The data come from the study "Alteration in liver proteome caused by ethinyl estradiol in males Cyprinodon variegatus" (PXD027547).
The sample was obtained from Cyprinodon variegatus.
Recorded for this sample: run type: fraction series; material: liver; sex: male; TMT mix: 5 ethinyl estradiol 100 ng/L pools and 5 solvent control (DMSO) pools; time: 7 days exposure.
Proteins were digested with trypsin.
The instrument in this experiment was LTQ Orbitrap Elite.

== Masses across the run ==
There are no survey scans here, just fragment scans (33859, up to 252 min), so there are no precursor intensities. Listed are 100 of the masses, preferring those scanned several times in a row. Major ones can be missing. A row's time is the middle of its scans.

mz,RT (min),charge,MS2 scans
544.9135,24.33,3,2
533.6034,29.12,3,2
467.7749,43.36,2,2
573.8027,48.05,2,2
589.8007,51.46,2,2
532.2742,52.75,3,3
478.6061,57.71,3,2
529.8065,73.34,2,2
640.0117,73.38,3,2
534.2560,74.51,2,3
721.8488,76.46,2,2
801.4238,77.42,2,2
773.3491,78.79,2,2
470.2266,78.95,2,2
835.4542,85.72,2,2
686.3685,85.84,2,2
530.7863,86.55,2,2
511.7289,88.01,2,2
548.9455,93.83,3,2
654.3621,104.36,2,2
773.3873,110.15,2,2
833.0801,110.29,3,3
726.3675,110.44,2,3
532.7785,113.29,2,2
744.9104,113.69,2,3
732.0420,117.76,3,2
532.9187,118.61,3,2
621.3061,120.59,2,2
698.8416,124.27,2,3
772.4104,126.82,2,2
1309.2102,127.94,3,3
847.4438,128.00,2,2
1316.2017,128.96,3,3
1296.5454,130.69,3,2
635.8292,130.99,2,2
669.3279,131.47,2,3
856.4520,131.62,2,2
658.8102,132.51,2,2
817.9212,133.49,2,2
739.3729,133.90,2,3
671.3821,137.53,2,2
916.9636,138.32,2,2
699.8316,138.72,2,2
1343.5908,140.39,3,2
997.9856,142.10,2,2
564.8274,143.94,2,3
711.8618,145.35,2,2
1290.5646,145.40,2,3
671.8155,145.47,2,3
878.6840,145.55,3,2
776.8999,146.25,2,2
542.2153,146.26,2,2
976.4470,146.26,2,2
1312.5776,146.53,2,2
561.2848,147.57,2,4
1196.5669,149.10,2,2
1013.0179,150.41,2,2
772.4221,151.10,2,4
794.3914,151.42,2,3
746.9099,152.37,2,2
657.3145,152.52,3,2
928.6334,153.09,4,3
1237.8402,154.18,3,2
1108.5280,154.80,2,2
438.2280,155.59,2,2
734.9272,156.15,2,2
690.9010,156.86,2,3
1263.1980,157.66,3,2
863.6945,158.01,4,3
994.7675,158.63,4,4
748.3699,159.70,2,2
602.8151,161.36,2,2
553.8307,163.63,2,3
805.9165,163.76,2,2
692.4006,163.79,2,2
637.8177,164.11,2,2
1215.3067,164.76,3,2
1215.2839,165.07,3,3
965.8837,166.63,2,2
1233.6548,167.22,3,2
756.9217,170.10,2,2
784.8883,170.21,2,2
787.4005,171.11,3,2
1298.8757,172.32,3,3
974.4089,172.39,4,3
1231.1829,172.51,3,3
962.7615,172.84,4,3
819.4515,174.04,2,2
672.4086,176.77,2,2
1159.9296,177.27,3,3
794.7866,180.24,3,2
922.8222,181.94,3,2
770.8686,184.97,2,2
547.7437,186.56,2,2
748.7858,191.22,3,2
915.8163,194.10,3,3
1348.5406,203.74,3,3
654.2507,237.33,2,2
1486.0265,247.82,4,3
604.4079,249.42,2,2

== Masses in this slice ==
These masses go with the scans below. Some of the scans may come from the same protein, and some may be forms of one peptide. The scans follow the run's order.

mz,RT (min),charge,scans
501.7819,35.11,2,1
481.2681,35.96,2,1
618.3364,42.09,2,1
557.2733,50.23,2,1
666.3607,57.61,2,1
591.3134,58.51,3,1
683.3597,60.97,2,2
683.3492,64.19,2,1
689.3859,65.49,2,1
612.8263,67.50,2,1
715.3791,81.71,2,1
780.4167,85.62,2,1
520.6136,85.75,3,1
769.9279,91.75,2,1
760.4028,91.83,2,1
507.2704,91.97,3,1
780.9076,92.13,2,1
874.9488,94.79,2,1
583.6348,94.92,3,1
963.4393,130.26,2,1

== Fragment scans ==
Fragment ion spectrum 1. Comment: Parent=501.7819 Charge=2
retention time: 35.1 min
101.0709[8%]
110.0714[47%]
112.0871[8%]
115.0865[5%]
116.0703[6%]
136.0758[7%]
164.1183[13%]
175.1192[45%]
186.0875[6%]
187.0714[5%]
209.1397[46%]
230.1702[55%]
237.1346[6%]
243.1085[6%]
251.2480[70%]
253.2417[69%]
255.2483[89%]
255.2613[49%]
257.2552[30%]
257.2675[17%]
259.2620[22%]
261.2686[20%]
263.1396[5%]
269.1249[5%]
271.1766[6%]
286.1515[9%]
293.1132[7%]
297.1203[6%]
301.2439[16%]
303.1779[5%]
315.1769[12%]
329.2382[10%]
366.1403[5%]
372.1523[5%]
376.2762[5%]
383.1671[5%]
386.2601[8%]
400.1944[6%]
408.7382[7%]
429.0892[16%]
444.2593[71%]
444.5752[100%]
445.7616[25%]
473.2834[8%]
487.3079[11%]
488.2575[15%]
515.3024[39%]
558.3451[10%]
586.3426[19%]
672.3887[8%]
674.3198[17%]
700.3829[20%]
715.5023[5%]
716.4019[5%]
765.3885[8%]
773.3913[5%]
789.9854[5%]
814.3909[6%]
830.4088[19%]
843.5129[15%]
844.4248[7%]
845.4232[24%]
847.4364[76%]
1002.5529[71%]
First choice: [TMT6plex]-VGEANQR, probable
From: Phospholipid scramblase (A0A3Q2CKJ1)
Matched peaks:
  1002.55 parent
  230.17 whole tag
  175.12 y1
  515.30 b3
  700.38 b5
  586.34 b4
  674.32 y6
  301.24 a1
  488.26 y4
  487.31 a3
  329.24 b1
  558.35 a4
  286.15 y2-NH3
  386.26 b2
  101.07 Q immonium
  112.09 R-NH3 immonium
  672.39 a5
  400.19 y3-NH3
  303.18 y2

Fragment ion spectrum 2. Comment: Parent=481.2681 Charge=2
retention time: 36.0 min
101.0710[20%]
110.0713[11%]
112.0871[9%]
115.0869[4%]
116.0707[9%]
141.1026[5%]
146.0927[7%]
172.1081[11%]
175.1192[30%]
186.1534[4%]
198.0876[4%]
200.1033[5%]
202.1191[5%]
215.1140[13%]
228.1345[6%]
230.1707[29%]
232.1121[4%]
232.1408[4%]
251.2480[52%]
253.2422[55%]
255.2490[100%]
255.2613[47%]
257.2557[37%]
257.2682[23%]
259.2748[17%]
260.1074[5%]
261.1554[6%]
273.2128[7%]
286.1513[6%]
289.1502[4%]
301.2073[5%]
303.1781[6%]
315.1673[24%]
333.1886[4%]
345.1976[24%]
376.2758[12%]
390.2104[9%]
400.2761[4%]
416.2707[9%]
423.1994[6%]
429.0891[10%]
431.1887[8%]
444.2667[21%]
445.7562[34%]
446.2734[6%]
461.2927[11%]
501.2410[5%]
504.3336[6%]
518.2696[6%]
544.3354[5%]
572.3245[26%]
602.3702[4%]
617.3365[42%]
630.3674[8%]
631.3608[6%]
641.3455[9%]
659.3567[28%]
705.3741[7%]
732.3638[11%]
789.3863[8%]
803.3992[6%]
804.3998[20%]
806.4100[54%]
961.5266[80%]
First choice: [TMT6plex]-DVQSAGR, probable
From: Phosphoribosylformylglycinamidine synthase (A0A3Q2CY86)
Matched peaks:
  961.53 parent
  617.34 y6
  175.12 y1
  230.17 whole tag
  659.36 b4
  572.32 b3
  345.20 b1
  315.17 VQS internal
  444.27 b2
  101.07 Q immonium
  215.11 y2-NH3
  416.27 a2
  390.21 y4
  641.35 b4-H2O
  112.09 R-NH3 immonium
  518.27 y5
  303.18 y3
  631.36 a4
  286.15 y3-NH3
  544.34 a3
  501.24 y5-NH3
  232.14 y2

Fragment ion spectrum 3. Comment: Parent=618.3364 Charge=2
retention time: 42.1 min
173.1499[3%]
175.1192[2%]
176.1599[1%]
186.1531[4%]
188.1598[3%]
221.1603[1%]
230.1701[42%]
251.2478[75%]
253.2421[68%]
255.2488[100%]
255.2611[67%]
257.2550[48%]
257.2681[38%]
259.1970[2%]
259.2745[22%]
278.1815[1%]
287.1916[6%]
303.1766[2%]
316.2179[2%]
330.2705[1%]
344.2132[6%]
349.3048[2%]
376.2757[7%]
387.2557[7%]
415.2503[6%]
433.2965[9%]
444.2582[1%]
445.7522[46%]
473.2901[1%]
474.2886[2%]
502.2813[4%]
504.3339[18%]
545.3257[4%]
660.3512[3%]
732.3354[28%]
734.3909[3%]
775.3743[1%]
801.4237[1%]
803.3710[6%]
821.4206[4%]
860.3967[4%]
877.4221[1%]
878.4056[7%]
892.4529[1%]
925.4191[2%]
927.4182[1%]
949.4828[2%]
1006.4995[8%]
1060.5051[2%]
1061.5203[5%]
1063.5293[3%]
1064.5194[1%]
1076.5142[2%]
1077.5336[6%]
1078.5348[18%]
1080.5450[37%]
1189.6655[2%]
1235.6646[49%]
First choice: [TMT6plex]-GGASDDAGK[TMT6plex], probable
From: Adaptor related protein complex 2 subunit mu 1a (A0A3Q2EHQ2)
Matched peaks:
  1235.66 parent
  230.17 whole tag
  732.34 b6
  504.33 y3
  433.30 y2
  387.26 a3
  376.28 y1
  415.25 b3
  803.37 b7
  344.21 b2
  287.19 b1
  821.42 y6
  860.40 b8
  502.28 b4
  734.39 y5
  316.22 a2
  474.29 a4
  259.20 a1
  949.48 y8
  775.37 a7
  892.45 y7

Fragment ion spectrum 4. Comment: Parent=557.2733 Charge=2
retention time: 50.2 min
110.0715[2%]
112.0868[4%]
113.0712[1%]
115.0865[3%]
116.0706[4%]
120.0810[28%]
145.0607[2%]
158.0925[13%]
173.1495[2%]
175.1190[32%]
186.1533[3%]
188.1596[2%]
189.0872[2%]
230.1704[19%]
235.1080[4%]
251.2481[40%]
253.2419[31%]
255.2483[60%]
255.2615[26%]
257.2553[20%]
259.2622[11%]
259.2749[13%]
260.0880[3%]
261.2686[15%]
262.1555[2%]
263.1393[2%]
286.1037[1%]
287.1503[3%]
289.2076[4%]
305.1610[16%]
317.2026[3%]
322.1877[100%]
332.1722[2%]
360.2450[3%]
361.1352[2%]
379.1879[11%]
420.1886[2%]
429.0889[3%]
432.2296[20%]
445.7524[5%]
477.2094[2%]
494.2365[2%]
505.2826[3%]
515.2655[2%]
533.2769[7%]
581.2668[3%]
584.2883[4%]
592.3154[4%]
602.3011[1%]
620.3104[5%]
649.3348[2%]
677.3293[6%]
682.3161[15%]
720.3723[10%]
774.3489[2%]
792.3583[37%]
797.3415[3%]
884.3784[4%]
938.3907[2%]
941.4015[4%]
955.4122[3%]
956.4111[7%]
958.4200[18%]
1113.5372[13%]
First choice: [TMT6plex]-SDTSGDFR, secure
From: Annexin (A0A3Q2CCN7)
Matched peaks:
  322.19 y2
  792.36 b6
  175.12 y1
  120.08 F immonium
  432.23 b2
  230.17 whole tag
  305.16 y2-NH3
  682.32 y6
  1113.54 parent
  158.09 y1-NH3
  533.28 b3
  677.33 b5
  620.31 b4
  112.09 R-NH3 immonium
  289.21 a1
  592.32 a4
  260.09 SGD internal
  317.20 b1
  505.28 a3
  797.34 y7
  581.27 y5
  361.14 DTSG internal
  420.19 y3-NH3
  649.33 a5
  189.09 TS internal
  774.35 b6-H2O
  494.24 y4
  145.06 SG internal
  515.27 b3-H2O
  477.21 y4-NH3
  602.30 b4-H2O

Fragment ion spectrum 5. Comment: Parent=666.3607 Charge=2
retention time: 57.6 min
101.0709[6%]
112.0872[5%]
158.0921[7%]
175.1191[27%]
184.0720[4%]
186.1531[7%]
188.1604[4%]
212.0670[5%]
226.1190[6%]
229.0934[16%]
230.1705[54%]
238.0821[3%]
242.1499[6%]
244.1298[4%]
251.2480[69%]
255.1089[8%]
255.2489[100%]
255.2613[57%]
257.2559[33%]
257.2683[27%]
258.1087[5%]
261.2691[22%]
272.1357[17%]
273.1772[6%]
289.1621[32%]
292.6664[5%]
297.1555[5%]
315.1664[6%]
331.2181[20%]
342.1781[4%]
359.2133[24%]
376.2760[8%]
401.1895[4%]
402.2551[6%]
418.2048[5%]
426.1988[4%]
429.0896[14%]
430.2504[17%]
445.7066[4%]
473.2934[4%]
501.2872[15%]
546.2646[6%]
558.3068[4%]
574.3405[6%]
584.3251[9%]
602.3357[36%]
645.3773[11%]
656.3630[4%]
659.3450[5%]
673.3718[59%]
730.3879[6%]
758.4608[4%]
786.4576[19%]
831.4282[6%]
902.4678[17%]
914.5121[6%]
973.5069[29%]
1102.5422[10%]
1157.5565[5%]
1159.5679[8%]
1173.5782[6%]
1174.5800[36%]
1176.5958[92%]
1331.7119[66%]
First choice: [TMT6plex]-EAATALQENR, secure
From: Isobutyryl-CoA dehydrogenase, mitochondrial (A0A3Q2CB17)
Matched peaks:
  1331.71 parent
  673.37 b5
  230.17 whole tag
  602.34 b4
  289.16 y2
  973.51 y9
  175.12 y1
  359.21 b1
  331.22 a1
  786.46 b6
  902.47 y8
  430.25 b2
  272.14 y2-NH3
  501.29 b3
  645.38 a5
  584.33 b4-H2O
  158.09 y1-NH3
  315.17 AATA internal
  914.51 b7
  402.26 a2
  226.12 AAT-H2O internal
  831.43 y7
  574.34 a4
  730.39 y6
  546.26 y4
  101.07 Q immonium
  112.09 R-NH3 immonium
  418.20 y3
  659.35 y5
  758.46 a6
  473.29 a3
  244.13 AAT internal

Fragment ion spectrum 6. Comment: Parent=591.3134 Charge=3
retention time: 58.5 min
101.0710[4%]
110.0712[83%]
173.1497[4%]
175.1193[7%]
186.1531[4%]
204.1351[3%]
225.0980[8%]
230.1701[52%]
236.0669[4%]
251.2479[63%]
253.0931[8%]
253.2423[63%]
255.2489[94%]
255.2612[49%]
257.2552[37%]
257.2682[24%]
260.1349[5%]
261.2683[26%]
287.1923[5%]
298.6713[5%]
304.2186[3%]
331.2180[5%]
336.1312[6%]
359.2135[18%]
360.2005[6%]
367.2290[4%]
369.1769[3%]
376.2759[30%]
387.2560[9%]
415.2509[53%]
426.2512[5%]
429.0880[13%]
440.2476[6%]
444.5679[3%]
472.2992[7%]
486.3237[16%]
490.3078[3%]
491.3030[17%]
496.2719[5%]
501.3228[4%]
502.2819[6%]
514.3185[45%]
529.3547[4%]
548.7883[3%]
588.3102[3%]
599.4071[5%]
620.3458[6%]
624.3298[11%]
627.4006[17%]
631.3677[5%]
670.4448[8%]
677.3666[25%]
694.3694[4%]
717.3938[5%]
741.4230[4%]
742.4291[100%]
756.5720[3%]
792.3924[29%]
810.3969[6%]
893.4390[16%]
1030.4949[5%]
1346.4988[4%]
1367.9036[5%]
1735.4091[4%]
First choice: [TMT6plex]-GQVIDHTN[Deamidated]GEDK[TMT6plex], secure
From: Succinate dehydrogenase [ubiquinone] flavoprotein subunit, mitochondrial (A0A3Q2DQ87)
Matched peaks:
  742.43 b5
  110.07 H immonium
  415.25 b2
  230.17 whole tag
  514.32 b3
  376.28 y1
  792.39 y5
  677.37 y4
  491.30 y2
  627.40 b4
  486.32 a3
  893.44 y6
  387.26 a2
  225.10 DH-CO internal
  253.09 DH internal
  440.25 b6^2+
  620.35 y3
  287.19 b1
  599.41 a4
  1030.49 y7
  101.07 Q immonium

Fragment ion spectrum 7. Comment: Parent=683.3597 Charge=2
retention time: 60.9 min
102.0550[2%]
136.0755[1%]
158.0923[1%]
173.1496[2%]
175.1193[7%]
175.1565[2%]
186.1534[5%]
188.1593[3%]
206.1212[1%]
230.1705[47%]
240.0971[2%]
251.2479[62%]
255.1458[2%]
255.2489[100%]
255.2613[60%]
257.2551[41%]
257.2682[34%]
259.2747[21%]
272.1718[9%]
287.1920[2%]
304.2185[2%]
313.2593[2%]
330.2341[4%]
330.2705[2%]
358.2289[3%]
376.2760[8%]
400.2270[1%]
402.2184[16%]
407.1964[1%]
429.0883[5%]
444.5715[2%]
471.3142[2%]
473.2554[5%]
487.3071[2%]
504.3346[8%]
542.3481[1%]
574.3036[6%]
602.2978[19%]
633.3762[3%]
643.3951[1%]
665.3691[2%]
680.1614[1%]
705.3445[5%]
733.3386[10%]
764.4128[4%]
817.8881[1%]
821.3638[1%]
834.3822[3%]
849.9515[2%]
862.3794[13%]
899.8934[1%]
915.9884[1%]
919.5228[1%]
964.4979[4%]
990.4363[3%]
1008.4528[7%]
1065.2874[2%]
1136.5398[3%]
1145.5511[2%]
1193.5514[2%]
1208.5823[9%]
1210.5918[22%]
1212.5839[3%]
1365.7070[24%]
First choice: [TMT6plex]-GDAEMEQK[TMT6plex], secure
From: Phosphoribosylformylglycinamidine synthase (A0A3Q2CY86)
Matched peaks:
  230.17 whole tag
  1365.71 parent
  602.30 b4
  402.22 b2
  862.38 b6
  733.34 b5
  504.33 y2
  376.28 y1
  574.30 a4
  473.26 b3
  705.34 a5
  764.41 y4
  964.50 y6
  990.44 b7
  633.38 y3
  834.38 a6
  487.31 y2-NH3
  102.06 E immonium
  287.19 b1

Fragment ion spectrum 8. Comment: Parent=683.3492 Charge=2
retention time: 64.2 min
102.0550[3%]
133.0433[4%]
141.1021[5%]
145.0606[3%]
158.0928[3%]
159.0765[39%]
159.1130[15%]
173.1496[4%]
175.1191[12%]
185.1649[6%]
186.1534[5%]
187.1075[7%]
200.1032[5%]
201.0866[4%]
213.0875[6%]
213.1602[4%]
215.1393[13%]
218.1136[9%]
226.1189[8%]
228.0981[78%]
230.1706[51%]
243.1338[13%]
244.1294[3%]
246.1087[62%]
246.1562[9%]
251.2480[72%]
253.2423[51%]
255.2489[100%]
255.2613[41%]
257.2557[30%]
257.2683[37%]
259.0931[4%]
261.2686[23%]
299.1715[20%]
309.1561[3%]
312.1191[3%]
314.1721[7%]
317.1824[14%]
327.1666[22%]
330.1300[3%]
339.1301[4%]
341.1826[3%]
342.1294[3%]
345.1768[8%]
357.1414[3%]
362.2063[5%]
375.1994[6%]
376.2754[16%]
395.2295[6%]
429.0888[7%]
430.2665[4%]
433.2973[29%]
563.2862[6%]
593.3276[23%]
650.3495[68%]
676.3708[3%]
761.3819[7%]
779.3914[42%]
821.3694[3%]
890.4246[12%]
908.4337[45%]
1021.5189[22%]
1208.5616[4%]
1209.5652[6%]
First choice: TGSVLEEGC[Carbamidomethyl]GK[TMT6plex], secure
From: Succinate dehydrogenase [ubiquinone] flavoprotein subunit, mitochondrial (A0A3Q2DQ87)
Matched peaks:
  228.10 b3-H2O
  650.35 y4
  246.11 b3
  230.17 whole tag
  908.43 y6
  779.39 y5
  159.08 b2
  433.30 y2
  593.33 y3
  327.17 b4-H2O
  1021.52 y7
  376.28 y1
  159.11 SV-CO internal
  317.18 a4
  215.14 LE-CO internal
  243.13 LE internal
  890.42 y6-H2O
  218.11 a3
  345.18 b4
  226.12 GSV-H2O internal
  187.11 SV internal
  761.38 y5-H2O
  185.16 VL-CO internal
  259.09 EE internal
  133.04 C(cam) immonium
  213.16 VL internal
  102.06 E immonium
  244.13 GSV internal
  145.06 GS internal

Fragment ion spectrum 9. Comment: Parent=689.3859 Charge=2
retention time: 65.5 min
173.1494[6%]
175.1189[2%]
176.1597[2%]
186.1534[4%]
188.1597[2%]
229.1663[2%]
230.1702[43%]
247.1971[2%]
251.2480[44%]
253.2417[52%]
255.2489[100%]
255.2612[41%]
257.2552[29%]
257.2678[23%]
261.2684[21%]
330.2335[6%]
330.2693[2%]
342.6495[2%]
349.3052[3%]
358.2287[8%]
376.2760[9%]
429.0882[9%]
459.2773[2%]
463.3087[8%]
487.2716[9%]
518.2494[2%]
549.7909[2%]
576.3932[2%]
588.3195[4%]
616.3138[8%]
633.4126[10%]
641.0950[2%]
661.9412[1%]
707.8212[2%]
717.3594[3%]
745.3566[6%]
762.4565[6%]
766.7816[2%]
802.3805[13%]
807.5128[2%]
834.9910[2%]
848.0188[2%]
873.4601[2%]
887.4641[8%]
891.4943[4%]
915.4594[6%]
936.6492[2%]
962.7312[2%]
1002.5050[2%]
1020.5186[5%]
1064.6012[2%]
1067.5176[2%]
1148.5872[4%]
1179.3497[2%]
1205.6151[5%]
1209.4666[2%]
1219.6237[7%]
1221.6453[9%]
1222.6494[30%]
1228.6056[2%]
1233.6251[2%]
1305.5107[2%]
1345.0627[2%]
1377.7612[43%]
First choice: [TMT6plex]-QEEEGLSK[TMT6plex], secure
From: Phosphoribosylformylglycinamidine synthase (A0A3Q2CY86)
Matched peaks:
  230.17 whole tag
  1377.76 parent
  802.38 b5
  633.41 y4
  376.28 y1
  487.27 b2
  358.23 b1
  887.46 a6
  616.31 b3
  463.31 y2
  330.23 a1
  915.46 b6
  745.36 b4
  762.46 y5
  891.49 y6
  588.32 a3
  717.36 a4
  459.28 a2
  576.39 y3
  1002.51 b7

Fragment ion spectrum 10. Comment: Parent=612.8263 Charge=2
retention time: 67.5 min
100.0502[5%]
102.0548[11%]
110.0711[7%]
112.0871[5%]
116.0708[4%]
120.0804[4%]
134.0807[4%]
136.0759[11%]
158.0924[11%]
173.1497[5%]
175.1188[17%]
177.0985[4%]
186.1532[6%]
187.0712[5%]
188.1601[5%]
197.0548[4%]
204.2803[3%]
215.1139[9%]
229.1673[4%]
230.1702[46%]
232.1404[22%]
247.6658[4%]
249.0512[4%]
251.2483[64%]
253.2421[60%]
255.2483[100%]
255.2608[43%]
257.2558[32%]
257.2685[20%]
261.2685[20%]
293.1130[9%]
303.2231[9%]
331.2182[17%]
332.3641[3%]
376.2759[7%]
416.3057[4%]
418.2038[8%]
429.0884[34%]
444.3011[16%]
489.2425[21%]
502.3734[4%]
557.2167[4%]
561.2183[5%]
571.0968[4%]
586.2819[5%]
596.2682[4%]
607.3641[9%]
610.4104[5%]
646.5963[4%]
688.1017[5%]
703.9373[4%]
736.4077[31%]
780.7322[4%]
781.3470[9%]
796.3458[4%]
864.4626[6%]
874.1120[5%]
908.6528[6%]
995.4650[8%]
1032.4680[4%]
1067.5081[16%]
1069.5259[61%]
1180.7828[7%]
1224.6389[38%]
First choice: [TMT6plex]-TLYEAGEGR, secure
From: Annexin (A0A3Q2CCN7)
Matched peaks:
  230.17 whole tag
  1224.64 parent
  736.41 b4
  232.14 y2
  489.24 y5
  175.12 y1
  331.22 b1
  444.30 b2
  158.09 y1-NH3
  136.08 Y immonium
  102.05 E immonium
  303.22 a1
  607.36 b3
  781.35 y7
  215.11 y2-NH3
  418.20 y4
  864.46 b6
  112.09 R-NH3 immonium
  416.31 a2

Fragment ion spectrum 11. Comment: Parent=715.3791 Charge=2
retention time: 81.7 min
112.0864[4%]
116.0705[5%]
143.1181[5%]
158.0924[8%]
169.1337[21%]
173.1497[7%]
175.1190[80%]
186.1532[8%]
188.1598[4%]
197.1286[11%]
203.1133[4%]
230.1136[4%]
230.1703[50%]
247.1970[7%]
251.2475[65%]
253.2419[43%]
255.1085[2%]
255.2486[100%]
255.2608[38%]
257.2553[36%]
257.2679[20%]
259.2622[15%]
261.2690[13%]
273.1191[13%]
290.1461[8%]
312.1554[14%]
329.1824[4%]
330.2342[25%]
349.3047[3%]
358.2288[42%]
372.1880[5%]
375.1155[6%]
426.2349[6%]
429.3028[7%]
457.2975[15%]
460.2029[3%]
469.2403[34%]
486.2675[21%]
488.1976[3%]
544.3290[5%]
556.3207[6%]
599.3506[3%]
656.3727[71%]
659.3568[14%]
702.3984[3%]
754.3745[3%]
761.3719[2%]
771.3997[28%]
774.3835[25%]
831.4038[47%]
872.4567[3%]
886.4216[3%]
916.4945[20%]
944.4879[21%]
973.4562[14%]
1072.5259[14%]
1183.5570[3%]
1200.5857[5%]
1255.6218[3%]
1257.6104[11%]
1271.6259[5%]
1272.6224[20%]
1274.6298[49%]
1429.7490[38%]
First choice: [TMT6plex]-QVSDDGLPVDR, secure
From: Flavin-containing monooxygenase (A0A3Q2DPN1)
Matched peaks:
  175.12 y1
  656.37 y6
  230.17 whole tag
  831.40 b6
  358.23 b1
  1429.75 parent
  469.24 y4-NH3
  771.40 y7
  330.23 a1
  774.38 b5
  486.27 y4
  169.13 PV-CO internal
  944.49 b7
  916.49 a7
  457.30 b2
  973.46 y9
  312.16 PVD internal
  659.36 b4
  1072.53 y10
  273.12 y2-NH3
  197.13 PV internal
  290.15 y2
  158.09 y1-NH3
  429.30 a2
  375.12 SDDG internal
  544.33 b3
  372.19 y3-NH3
  112.09 R-NH3 immonium
  886.42 y8
  754.37 y7-NH3
  599.35 y5

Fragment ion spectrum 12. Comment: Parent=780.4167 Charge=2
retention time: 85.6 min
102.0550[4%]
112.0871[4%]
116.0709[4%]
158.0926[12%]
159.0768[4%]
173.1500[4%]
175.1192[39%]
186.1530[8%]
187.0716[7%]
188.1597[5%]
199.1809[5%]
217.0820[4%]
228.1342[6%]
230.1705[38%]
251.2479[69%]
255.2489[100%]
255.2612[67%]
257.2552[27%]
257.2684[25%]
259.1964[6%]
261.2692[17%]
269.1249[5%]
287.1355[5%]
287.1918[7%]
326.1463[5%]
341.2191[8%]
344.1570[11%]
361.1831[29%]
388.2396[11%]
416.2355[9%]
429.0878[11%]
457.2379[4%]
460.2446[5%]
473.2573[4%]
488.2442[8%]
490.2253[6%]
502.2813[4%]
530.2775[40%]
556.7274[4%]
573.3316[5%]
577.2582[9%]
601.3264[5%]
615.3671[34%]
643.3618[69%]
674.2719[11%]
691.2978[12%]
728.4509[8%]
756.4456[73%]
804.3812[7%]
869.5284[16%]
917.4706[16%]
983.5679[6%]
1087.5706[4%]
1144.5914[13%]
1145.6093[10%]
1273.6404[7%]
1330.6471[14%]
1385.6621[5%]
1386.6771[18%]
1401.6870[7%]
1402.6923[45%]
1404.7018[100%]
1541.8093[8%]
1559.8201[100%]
First choice: [TMT6plex]-GEGGILINSEGER, secure
From: Succinate dehydrogenase [ubiquinone] flavoprotein subunit, mitochondrial (A0A3Q2DQ87)
Matched peaks:
  1559.82 parent
  756.45 b6
  643.36 b5
  530.28 b4
  175.12 y1
  230.17 whole tag
  615.37 a5
  361.18 y3
  869.53 b7
  917.47 y8
  1144.59 y11
  158.09 y1-NH3
  691.30 y6
  674.27 y6-NH3
  344.16 y3-NH3
  388.24 a2
  416.24 b2
  577.26 y5
  728.45 a6
  341.22 LIN internal
  804.38 y7
  287.19 b1
  1273.64 y12
  228.13 GGI internal
  259.20 a1
  490.23 y4
  983.57 b8
  287.14 y2-NH3
  102.06 E immonium
  502.28 a4
  473.26 b3
  1087.57 y10
  112.09 R-NH3 immonium

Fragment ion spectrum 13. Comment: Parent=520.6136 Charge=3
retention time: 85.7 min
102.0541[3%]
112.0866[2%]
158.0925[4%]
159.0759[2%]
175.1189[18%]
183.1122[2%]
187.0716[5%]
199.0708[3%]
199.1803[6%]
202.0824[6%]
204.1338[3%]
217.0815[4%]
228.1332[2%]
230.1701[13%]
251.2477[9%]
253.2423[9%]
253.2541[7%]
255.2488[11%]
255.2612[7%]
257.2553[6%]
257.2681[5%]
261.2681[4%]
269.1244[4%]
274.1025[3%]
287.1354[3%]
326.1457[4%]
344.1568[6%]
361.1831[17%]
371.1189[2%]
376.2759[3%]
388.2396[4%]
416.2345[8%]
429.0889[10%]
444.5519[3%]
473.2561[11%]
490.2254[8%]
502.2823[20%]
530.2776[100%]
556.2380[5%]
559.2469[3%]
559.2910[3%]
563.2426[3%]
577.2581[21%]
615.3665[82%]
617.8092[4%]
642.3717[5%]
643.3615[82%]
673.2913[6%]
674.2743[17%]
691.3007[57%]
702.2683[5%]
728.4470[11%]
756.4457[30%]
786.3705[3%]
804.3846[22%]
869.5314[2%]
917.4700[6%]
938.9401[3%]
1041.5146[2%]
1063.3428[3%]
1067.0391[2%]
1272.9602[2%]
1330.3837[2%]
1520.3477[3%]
Same neutral mass as scan 12, at another charge and at about the same time. Shared peaks include that scan's b7, y1, y3, y4, y5, y6, y7 and y8.
First choice: [TMT6plex]-GEGGILINSEGER, secure
From: Succinate dehydrogenase [ubiquinone] flavoprotein subunit, mitochondrial (A0A3Q2DQ87)
Matched peaks:
  530.28 b4
  615.37 a5
  643.36 b5
  691.30 y6
  756.45 b6
  804.38 y7
  577.26 y5
  502.28 a4
  175.12 y1
  361.18 y3
  674.27 y6-NH3
  230.17 whole tag
  473.26 b3
  728.45 a6
  490.23 y4
  416.23 b2
  917.47 y8
  673.29 y6-H2O
  202.08 NS internal
  344.16 y3-NH3
  187.07 EG internal
  217.08 SE internal
  388.24 a2
  158.09 y1-NH3
  102.05 E immonium
  786.37 y7-H2O
  274.10 SEG internal
  559.25 y5-H2O
  199.07 SE-H2O internal
  287.14 y2-NH3
  869.53 b7
  112.09 R-NH3 immonium
  159.08 EG-CO internal
  228.13 IN internal

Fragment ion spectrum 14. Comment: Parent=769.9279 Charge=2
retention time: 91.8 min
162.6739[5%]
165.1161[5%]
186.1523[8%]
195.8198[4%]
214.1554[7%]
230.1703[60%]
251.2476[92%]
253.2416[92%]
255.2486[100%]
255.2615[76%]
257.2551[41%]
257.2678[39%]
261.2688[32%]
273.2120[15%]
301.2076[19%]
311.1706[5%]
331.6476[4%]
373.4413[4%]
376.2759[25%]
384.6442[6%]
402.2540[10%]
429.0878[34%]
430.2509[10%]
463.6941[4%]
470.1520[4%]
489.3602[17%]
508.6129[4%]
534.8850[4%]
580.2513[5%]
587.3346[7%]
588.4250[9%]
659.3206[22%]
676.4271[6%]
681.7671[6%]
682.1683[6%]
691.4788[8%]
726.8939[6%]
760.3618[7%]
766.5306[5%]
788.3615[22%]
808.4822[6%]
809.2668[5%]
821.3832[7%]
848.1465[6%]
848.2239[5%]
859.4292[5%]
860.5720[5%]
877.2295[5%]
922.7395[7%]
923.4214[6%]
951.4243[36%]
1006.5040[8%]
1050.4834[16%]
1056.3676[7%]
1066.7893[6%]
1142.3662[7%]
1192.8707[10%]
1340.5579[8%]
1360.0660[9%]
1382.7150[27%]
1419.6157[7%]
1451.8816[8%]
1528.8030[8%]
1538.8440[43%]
First choice: [TMT6plex]-AEGGDEYVIK[TMT6plex], secure
From: Tubulin-specific chaperone A (A0A3Q2E4L6)
Matched peaks:
  230.17 whole tag
  1538.84 parent
  951.42 b7
  376.28 y1
  788.36 b6
  659.32 b5
  301.21 b1
  489.36 y2
  1050.48 b8
  273.21 a1
  430.25 b2
  402.25 a2
  588.43 y3

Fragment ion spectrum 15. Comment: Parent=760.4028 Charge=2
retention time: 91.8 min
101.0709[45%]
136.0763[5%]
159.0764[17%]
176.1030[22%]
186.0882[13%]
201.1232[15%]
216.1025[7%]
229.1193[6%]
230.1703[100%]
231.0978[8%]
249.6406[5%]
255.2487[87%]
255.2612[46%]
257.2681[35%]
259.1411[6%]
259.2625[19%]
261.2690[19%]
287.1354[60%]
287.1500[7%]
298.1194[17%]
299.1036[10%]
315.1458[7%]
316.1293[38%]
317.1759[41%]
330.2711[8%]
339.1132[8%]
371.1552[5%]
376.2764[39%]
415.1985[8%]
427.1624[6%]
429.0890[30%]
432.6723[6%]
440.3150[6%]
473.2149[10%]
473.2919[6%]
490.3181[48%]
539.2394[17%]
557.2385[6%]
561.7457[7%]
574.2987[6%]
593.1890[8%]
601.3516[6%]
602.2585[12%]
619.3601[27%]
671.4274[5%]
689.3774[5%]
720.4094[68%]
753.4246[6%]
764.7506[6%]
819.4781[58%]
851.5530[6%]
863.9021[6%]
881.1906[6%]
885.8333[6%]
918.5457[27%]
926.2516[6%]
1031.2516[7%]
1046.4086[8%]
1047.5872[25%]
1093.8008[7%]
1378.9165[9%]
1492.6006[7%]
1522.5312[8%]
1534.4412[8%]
First choice: TGQWEVVTENK[TMT6plex], secure
From: Flavin-containing monooxygenase (A0A3Q2DPN1)
Matched peaks:
  230.17 whole tag
  720.41 y4
  287.14 b3
  819.48 y5
  490.32 y2
  101.07 Q immonium
  376.28 y1
  619.36 y3
  918.55 y6
  1047.59 y7
  159.08 b2
  602.26 b5
  473.21 b4
  415.20 WEV internal
  473.29 y2-NH3
  259.14 a3
  601.35 y3-H2O

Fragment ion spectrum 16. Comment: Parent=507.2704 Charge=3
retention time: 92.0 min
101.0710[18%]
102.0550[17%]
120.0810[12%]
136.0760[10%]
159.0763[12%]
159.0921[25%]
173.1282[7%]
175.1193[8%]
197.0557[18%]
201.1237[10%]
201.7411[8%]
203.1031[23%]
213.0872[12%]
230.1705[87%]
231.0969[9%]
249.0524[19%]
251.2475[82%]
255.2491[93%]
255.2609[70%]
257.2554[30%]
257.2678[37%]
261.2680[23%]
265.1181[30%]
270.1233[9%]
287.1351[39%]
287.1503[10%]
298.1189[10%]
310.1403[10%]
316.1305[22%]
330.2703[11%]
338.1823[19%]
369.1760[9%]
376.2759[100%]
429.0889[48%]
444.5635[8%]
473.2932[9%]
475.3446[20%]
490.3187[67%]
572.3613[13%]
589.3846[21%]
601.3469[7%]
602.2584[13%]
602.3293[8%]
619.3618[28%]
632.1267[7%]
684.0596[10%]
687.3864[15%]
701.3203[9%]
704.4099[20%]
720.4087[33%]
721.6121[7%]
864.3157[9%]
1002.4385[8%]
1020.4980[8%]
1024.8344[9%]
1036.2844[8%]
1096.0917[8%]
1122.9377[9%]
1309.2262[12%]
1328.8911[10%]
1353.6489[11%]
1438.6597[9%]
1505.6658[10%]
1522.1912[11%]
Same neutral mass as scan 15, in a different charge state and at about the same time. Recurring here: scan 15's b2, b3, b5, y1, y2, y3 and y4.
First choice: TGQWEVVTENK[TMT6plex], secure
From: Flavin-containing monooxygenase (A0A3Q2DPN1)
Matched peaks:
  376.28 y1
  230.17 whole tag
  490.32 y2
  287.14 b3
  720.41 y4
  619.36 y3
  159.09 W immonium
  101.07 Q immonium
  102.06 E immonium
  602.26 b5
  159.08 b2
  701.32 b6
  473.29 y2-NH3
  602.33 y3-NH3
  601.35 y3-H2O

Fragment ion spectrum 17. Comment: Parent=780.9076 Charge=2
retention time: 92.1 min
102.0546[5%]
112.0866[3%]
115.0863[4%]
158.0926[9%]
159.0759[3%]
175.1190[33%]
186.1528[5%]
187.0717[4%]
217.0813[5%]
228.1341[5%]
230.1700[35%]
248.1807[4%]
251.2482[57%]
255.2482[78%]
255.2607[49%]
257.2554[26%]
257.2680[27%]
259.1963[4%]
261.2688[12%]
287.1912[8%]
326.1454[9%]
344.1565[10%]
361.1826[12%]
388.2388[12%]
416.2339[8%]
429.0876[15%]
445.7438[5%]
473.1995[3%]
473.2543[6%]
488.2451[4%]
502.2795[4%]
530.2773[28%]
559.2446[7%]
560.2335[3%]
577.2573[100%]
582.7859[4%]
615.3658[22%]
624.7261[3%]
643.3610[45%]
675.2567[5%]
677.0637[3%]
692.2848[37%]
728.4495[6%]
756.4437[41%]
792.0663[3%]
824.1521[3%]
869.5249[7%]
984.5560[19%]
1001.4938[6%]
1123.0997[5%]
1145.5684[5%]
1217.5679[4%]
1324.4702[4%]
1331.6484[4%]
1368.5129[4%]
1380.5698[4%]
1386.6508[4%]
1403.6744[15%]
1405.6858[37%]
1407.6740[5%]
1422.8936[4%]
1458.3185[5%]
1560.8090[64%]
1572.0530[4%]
Against scan 13, this peptide measures about 0.98 Da heavier. Recurring here: that scan's b3, b4, b5, b6, b7, y1, y3 and y5. Shifted by that mass: that scan's y6 to 692.28.
First choice: [TMT6plex]-GEGGILIN[Deamidated]SEGER, secure
From: Succinate dehydrogenase [ubiquinone] flavoprotein subunit, mitochondrial (A0A3Q2DQ87)
Matched peaks:
  577.26 y5
  1560.81 parent
  643.36 b5
  756.44 b6
  692.28 y6
  230.17 whole tag
  175.12 y1
  530.28 b4
  615.37 a5
  984.56 b8
  388.24 a2
  361.18 y3
  344.16 y3-NH3
  158.09 y1-NH3
  287.19 b1
  416.23 b2
  869.52 b7
  559.24 y5-H2O
  728.45 a6
  473.25 b3
  675.26 y6-NH3
  228.13 GGI internal
  217.08 SE internal
  102.05 E immonium
  1145.57 y11
  259.20 a1
  187.07 EG internal
  502.28 a4
  560.23 y5-NH3
  473.20 y4-NH3
  159.08 EG-CO internal
  112.09 R-NH3 immonium

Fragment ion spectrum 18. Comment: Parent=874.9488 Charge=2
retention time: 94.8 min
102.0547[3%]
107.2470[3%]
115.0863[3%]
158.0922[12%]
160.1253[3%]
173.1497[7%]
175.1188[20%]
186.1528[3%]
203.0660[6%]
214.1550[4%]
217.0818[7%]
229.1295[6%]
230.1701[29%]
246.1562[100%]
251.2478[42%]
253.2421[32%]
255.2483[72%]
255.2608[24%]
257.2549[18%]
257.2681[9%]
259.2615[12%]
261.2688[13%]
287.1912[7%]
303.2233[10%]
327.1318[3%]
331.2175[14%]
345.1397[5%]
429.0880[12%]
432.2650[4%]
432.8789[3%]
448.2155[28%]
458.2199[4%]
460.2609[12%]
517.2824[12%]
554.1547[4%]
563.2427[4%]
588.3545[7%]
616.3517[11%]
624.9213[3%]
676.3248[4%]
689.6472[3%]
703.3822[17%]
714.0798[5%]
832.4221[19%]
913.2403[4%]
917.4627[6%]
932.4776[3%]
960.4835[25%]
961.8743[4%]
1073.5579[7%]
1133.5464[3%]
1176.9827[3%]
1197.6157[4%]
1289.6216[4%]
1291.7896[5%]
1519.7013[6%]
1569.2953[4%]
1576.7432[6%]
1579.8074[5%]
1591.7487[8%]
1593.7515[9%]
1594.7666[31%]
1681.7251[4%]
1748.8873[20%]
First choice: [TMT6plex]-TEGVSEQLIDSDAR, secure
From: Annexin (A0A3Q2CCN7)
Matched peaks:
  246.16 y2
  230.17 whole tag
  448.22 y4
  960.48 b7
  1748.89 parent
  175.12 y1
  832.42 b6
  703.38 b5
  331.22 b1
  517.28 b3
  460.26 b2
  158.09 y1-NH3
  616.35 b4
  303.22 a1
  217.08 SE internal
  1073.56 b8
  588.35 a4
  229.13 y2-NH3
  203.07 DS internal
  917.46 y8
  345.14 SEQ internal
  1289.62 y12
  432.27 a2
  563.24 y5
  676.32 y6
  1133.55 y10
  102.05 E immonium
  327.13 SEQ-H2O internal

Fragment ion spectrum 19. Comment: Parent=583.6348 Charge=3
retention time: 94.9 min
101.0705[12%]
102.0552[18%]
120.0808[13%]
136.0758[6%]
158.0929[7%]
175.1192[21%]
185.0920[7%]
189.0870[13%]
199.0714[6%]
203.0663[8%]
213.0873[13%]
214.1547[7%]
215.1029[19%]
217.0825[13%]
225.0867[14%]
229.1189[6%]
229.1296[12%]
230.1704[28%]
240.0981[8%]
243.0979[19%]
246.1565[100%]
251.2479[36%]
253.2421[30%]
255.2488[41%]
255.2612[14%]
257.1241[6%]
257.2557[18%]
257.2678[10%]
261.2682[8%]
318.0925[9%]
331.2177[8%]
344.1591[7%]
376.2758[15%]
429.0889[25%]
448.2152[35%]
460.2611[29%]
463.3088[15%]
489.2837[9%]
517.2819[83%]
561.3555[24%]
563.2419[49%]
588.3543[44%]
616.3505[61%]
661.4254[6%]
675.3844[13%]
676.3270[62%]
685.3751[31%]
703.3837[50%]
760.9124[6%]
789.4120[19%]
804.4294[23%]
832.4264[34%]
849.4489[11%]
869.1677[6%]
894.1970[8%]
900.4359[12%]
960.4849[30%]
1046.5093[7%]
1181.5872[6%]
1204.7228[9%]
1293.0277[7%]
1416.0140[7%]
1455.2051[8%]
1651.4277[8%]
Same neutral mass as scan 18, in a different charge state and at about the same time. Shared peaks include that scan's b5, b6, b7, y1, y2, y4, y5 and y6.
First choice: [TMT6plex]-TEGVSEQLIDSDAR, secure
From: Annexin (A0A3Q2CCN7)
Matched peaks:
  246.16 y2
  517.28 b3
  676.33 y6
  616.35 b4
  703.38 b5
  563.24 y5
  588.35 a4
  448.22 y4
  832.43 b6
  685.38 b5-H2O
  960.48 b7
  460.26 b2
  230.17 whole tag
  804.43 a6
  175.12 y1
  789.41 y7
  102.06 E immonium
  217.08 SE internal
  189.09 SE-CO internal
  675.38 a5
  900.44 y8-NH3
  101.07 Q immonium
  229.13 y2-NH3
  489.28 a3
  318.09 DSD internal
  331.22 b1
  203.07 DS internal
  1046.51 y9
  344.16 y3-NH3
  158.09 y1-NH3
  229.12 ID internal
  199.07 SE-H2O internal

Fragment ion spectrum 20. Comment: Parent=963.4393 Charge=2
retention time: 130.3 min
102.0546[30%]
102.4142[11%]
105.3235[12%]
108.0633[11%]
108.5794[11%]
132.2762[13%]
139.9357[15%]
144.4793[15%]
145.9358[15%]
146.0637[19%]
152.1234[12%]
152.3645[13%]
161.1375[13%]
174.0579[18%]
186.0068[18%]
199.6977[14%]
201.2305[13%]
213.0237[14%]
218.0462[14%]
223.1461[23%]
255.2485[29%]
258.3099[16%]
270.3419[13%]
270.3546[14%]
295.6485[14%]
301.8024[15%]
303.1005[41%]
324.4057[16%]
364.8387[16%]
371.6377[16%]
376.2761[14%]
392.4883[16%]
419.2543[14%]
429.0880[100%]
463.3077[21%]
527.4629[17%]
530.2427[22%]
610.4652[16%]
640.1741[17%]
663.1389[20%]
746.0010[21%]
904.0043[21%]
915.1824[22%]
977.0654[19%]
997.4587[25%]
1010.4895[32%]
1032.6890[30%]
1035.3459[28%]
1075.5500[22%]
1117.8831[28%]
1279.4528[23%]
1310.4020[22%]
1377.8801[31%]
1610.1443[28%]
First choice: [Acetyl]-MEVDGVDQMETGESK[TMT6plex], favoured
From: 26S proteasome regulatory subunit 8 (A0A3Q2DF77), if the peptide is right
Matched peaks:
  303.10 b2
  102.05 E immonium
  463.31 y2
  146.06 a1
  174.06 b1
  376.28 y1

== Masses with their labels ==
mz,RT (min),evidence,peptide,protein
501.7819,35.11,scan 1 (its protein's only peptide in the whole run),[TMT6plex]-VGEANQR,Phospholipid scramblase (A0A3Q2CKJ1) (rests on one peptide)
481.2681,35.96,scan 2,[TMT6plex]-DVQSAGR,Phosphoribosylformylglycinamidine synthase (A0A3Q2CY86)
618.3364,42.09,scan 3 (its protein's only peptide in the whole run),[TMT6plex]-GGASDDAGK[TMT6plex],Adaptor related protein complex 2 subunit mu 1a (A0A3Q2EHQ2) (rests on one peptide)
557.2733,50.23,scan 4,[TMT6plex]-SDTSGDFR,Annexin (A0A3Q2CCN7)
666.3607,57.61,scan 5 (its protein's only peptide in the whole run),[TMT6plex]-EAATALQENR,"Isobutyryl-CoA dehydrogenase, mitochondrial (A0A3Q2CB17) (rests on one peptide)"
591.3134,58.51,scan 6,[TMT6plex]-GQVIDHTN[Deamidated]GEDK[TMT6plex],"Succinate dehydrogenase [ubiquinone] flavoprotein subunit, mitochondrial (A0A3Q2DQ87)"
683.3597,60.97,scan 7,[TMT6plex]-GDAEMEQK[TMT6plex],Phosphoribosylformylglycinamidine synthase (A0A3Q2CY86)
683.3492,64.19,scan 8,TGSVLEEGC[Carbamidomethyl]GK[TMT6plex],"Succinate dehydrogenase [ubiquinone] flavoprotein subunit, mitochondrial (A0A3Q2DQ87)"
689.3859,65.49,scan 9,[TMT6plex]-QEEEGLSK[TMT6plex],Phosphoribosylformylglycinamidine synthase (A0A3Q2CY86)
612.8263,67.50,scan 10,[TMT6plex]-TLYEAGEGR,Annexin (A0A3Q2CCN7)
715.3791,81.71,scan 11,[TMT6plex]-QVSDDGLPVDR,Flavin-containing monooxygenase (A0A3Q2DPN1)
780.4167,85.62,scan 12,[TMT6plex]-GEGGILINSEGER,"Succinate dehydrogenase [ubiquinone] flavoprotein subunit, mitochondrial (A0A3Q2DQ87)"
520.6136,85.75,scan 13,[TMT6plex]-GEGGILINSEGER,"Succinate dehydrogenase [ubiquinone] flavoprotein subunit, mitochondrial (A0A3Q2DQ87)"
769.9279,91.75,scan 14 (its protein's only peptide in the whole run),[TMT6plex]-AEGGDEYVIK[TMT6plex],Tubulin-specific chaperone A (A0A3Q2E4L6) (rests on one peptide)
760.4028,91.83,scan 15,TGQWEVVTENK[TMT6plex],Flavin-containing monooxygenase (A0A3Q2DPN1)
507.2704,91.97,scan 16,TGQWEVVTENK[TMT6plex],Flavin-containing monooxygenase (A0A3Q2DPN1)
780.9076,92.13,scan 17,[TMT6plex]-GEGGILIN[Deamidated]SEGER,"Succinate dehydrogenase [ubiquinone] flavoprotein subunit, mitochondrial (A0A3Q2DQ87)"
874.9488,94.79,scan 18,[TMT6plex]-TEGVSEQLIDSDAR,Annexin (A0A3Q2CCN7)
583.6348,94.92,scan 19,[TMT6plex]-TEGVSEQLIDSDAR,Annexin (A0A3Q2CCN7)
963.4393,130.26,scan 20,[Acetyl]-MEVDGVDQMETGESK[TMT6plex] (uncertain),"26S proteasome regulatory subunit 8 (A0A3Q2DF77), if the peptide is right"

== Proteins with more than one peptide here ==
- Scans 2, 7 and 9: 3 peptides of Phosphoribosylformylglycinamidine synthase (A0A3Q2CY86). These scans cover residues 329-335, 485-492 and 1021-1028 of its 1318 residues.
- Scans 4, 10, 18 and 19: 3 peptides of Annexin (A0A3Q2CCN7). These scans cover residues 162-169 and 181-203 of its 337 residues.
- Scans 6, 8, 12, 13 and 17: 3 peptides of Succinate dehydrogenase [ubiquinone] flavoprotein subunit, mitochondrial (A0A3Q2DQ87). These scans cover residues 312-324, 418-429 and 527-537 of its 663 residues.
- Scans 11, 15 and 16: 2 peptides of Flavin-containing monooxygenase (A0A3Q2DPN1). These scans cover residues 78-88 and 180-190 of its 507 residues.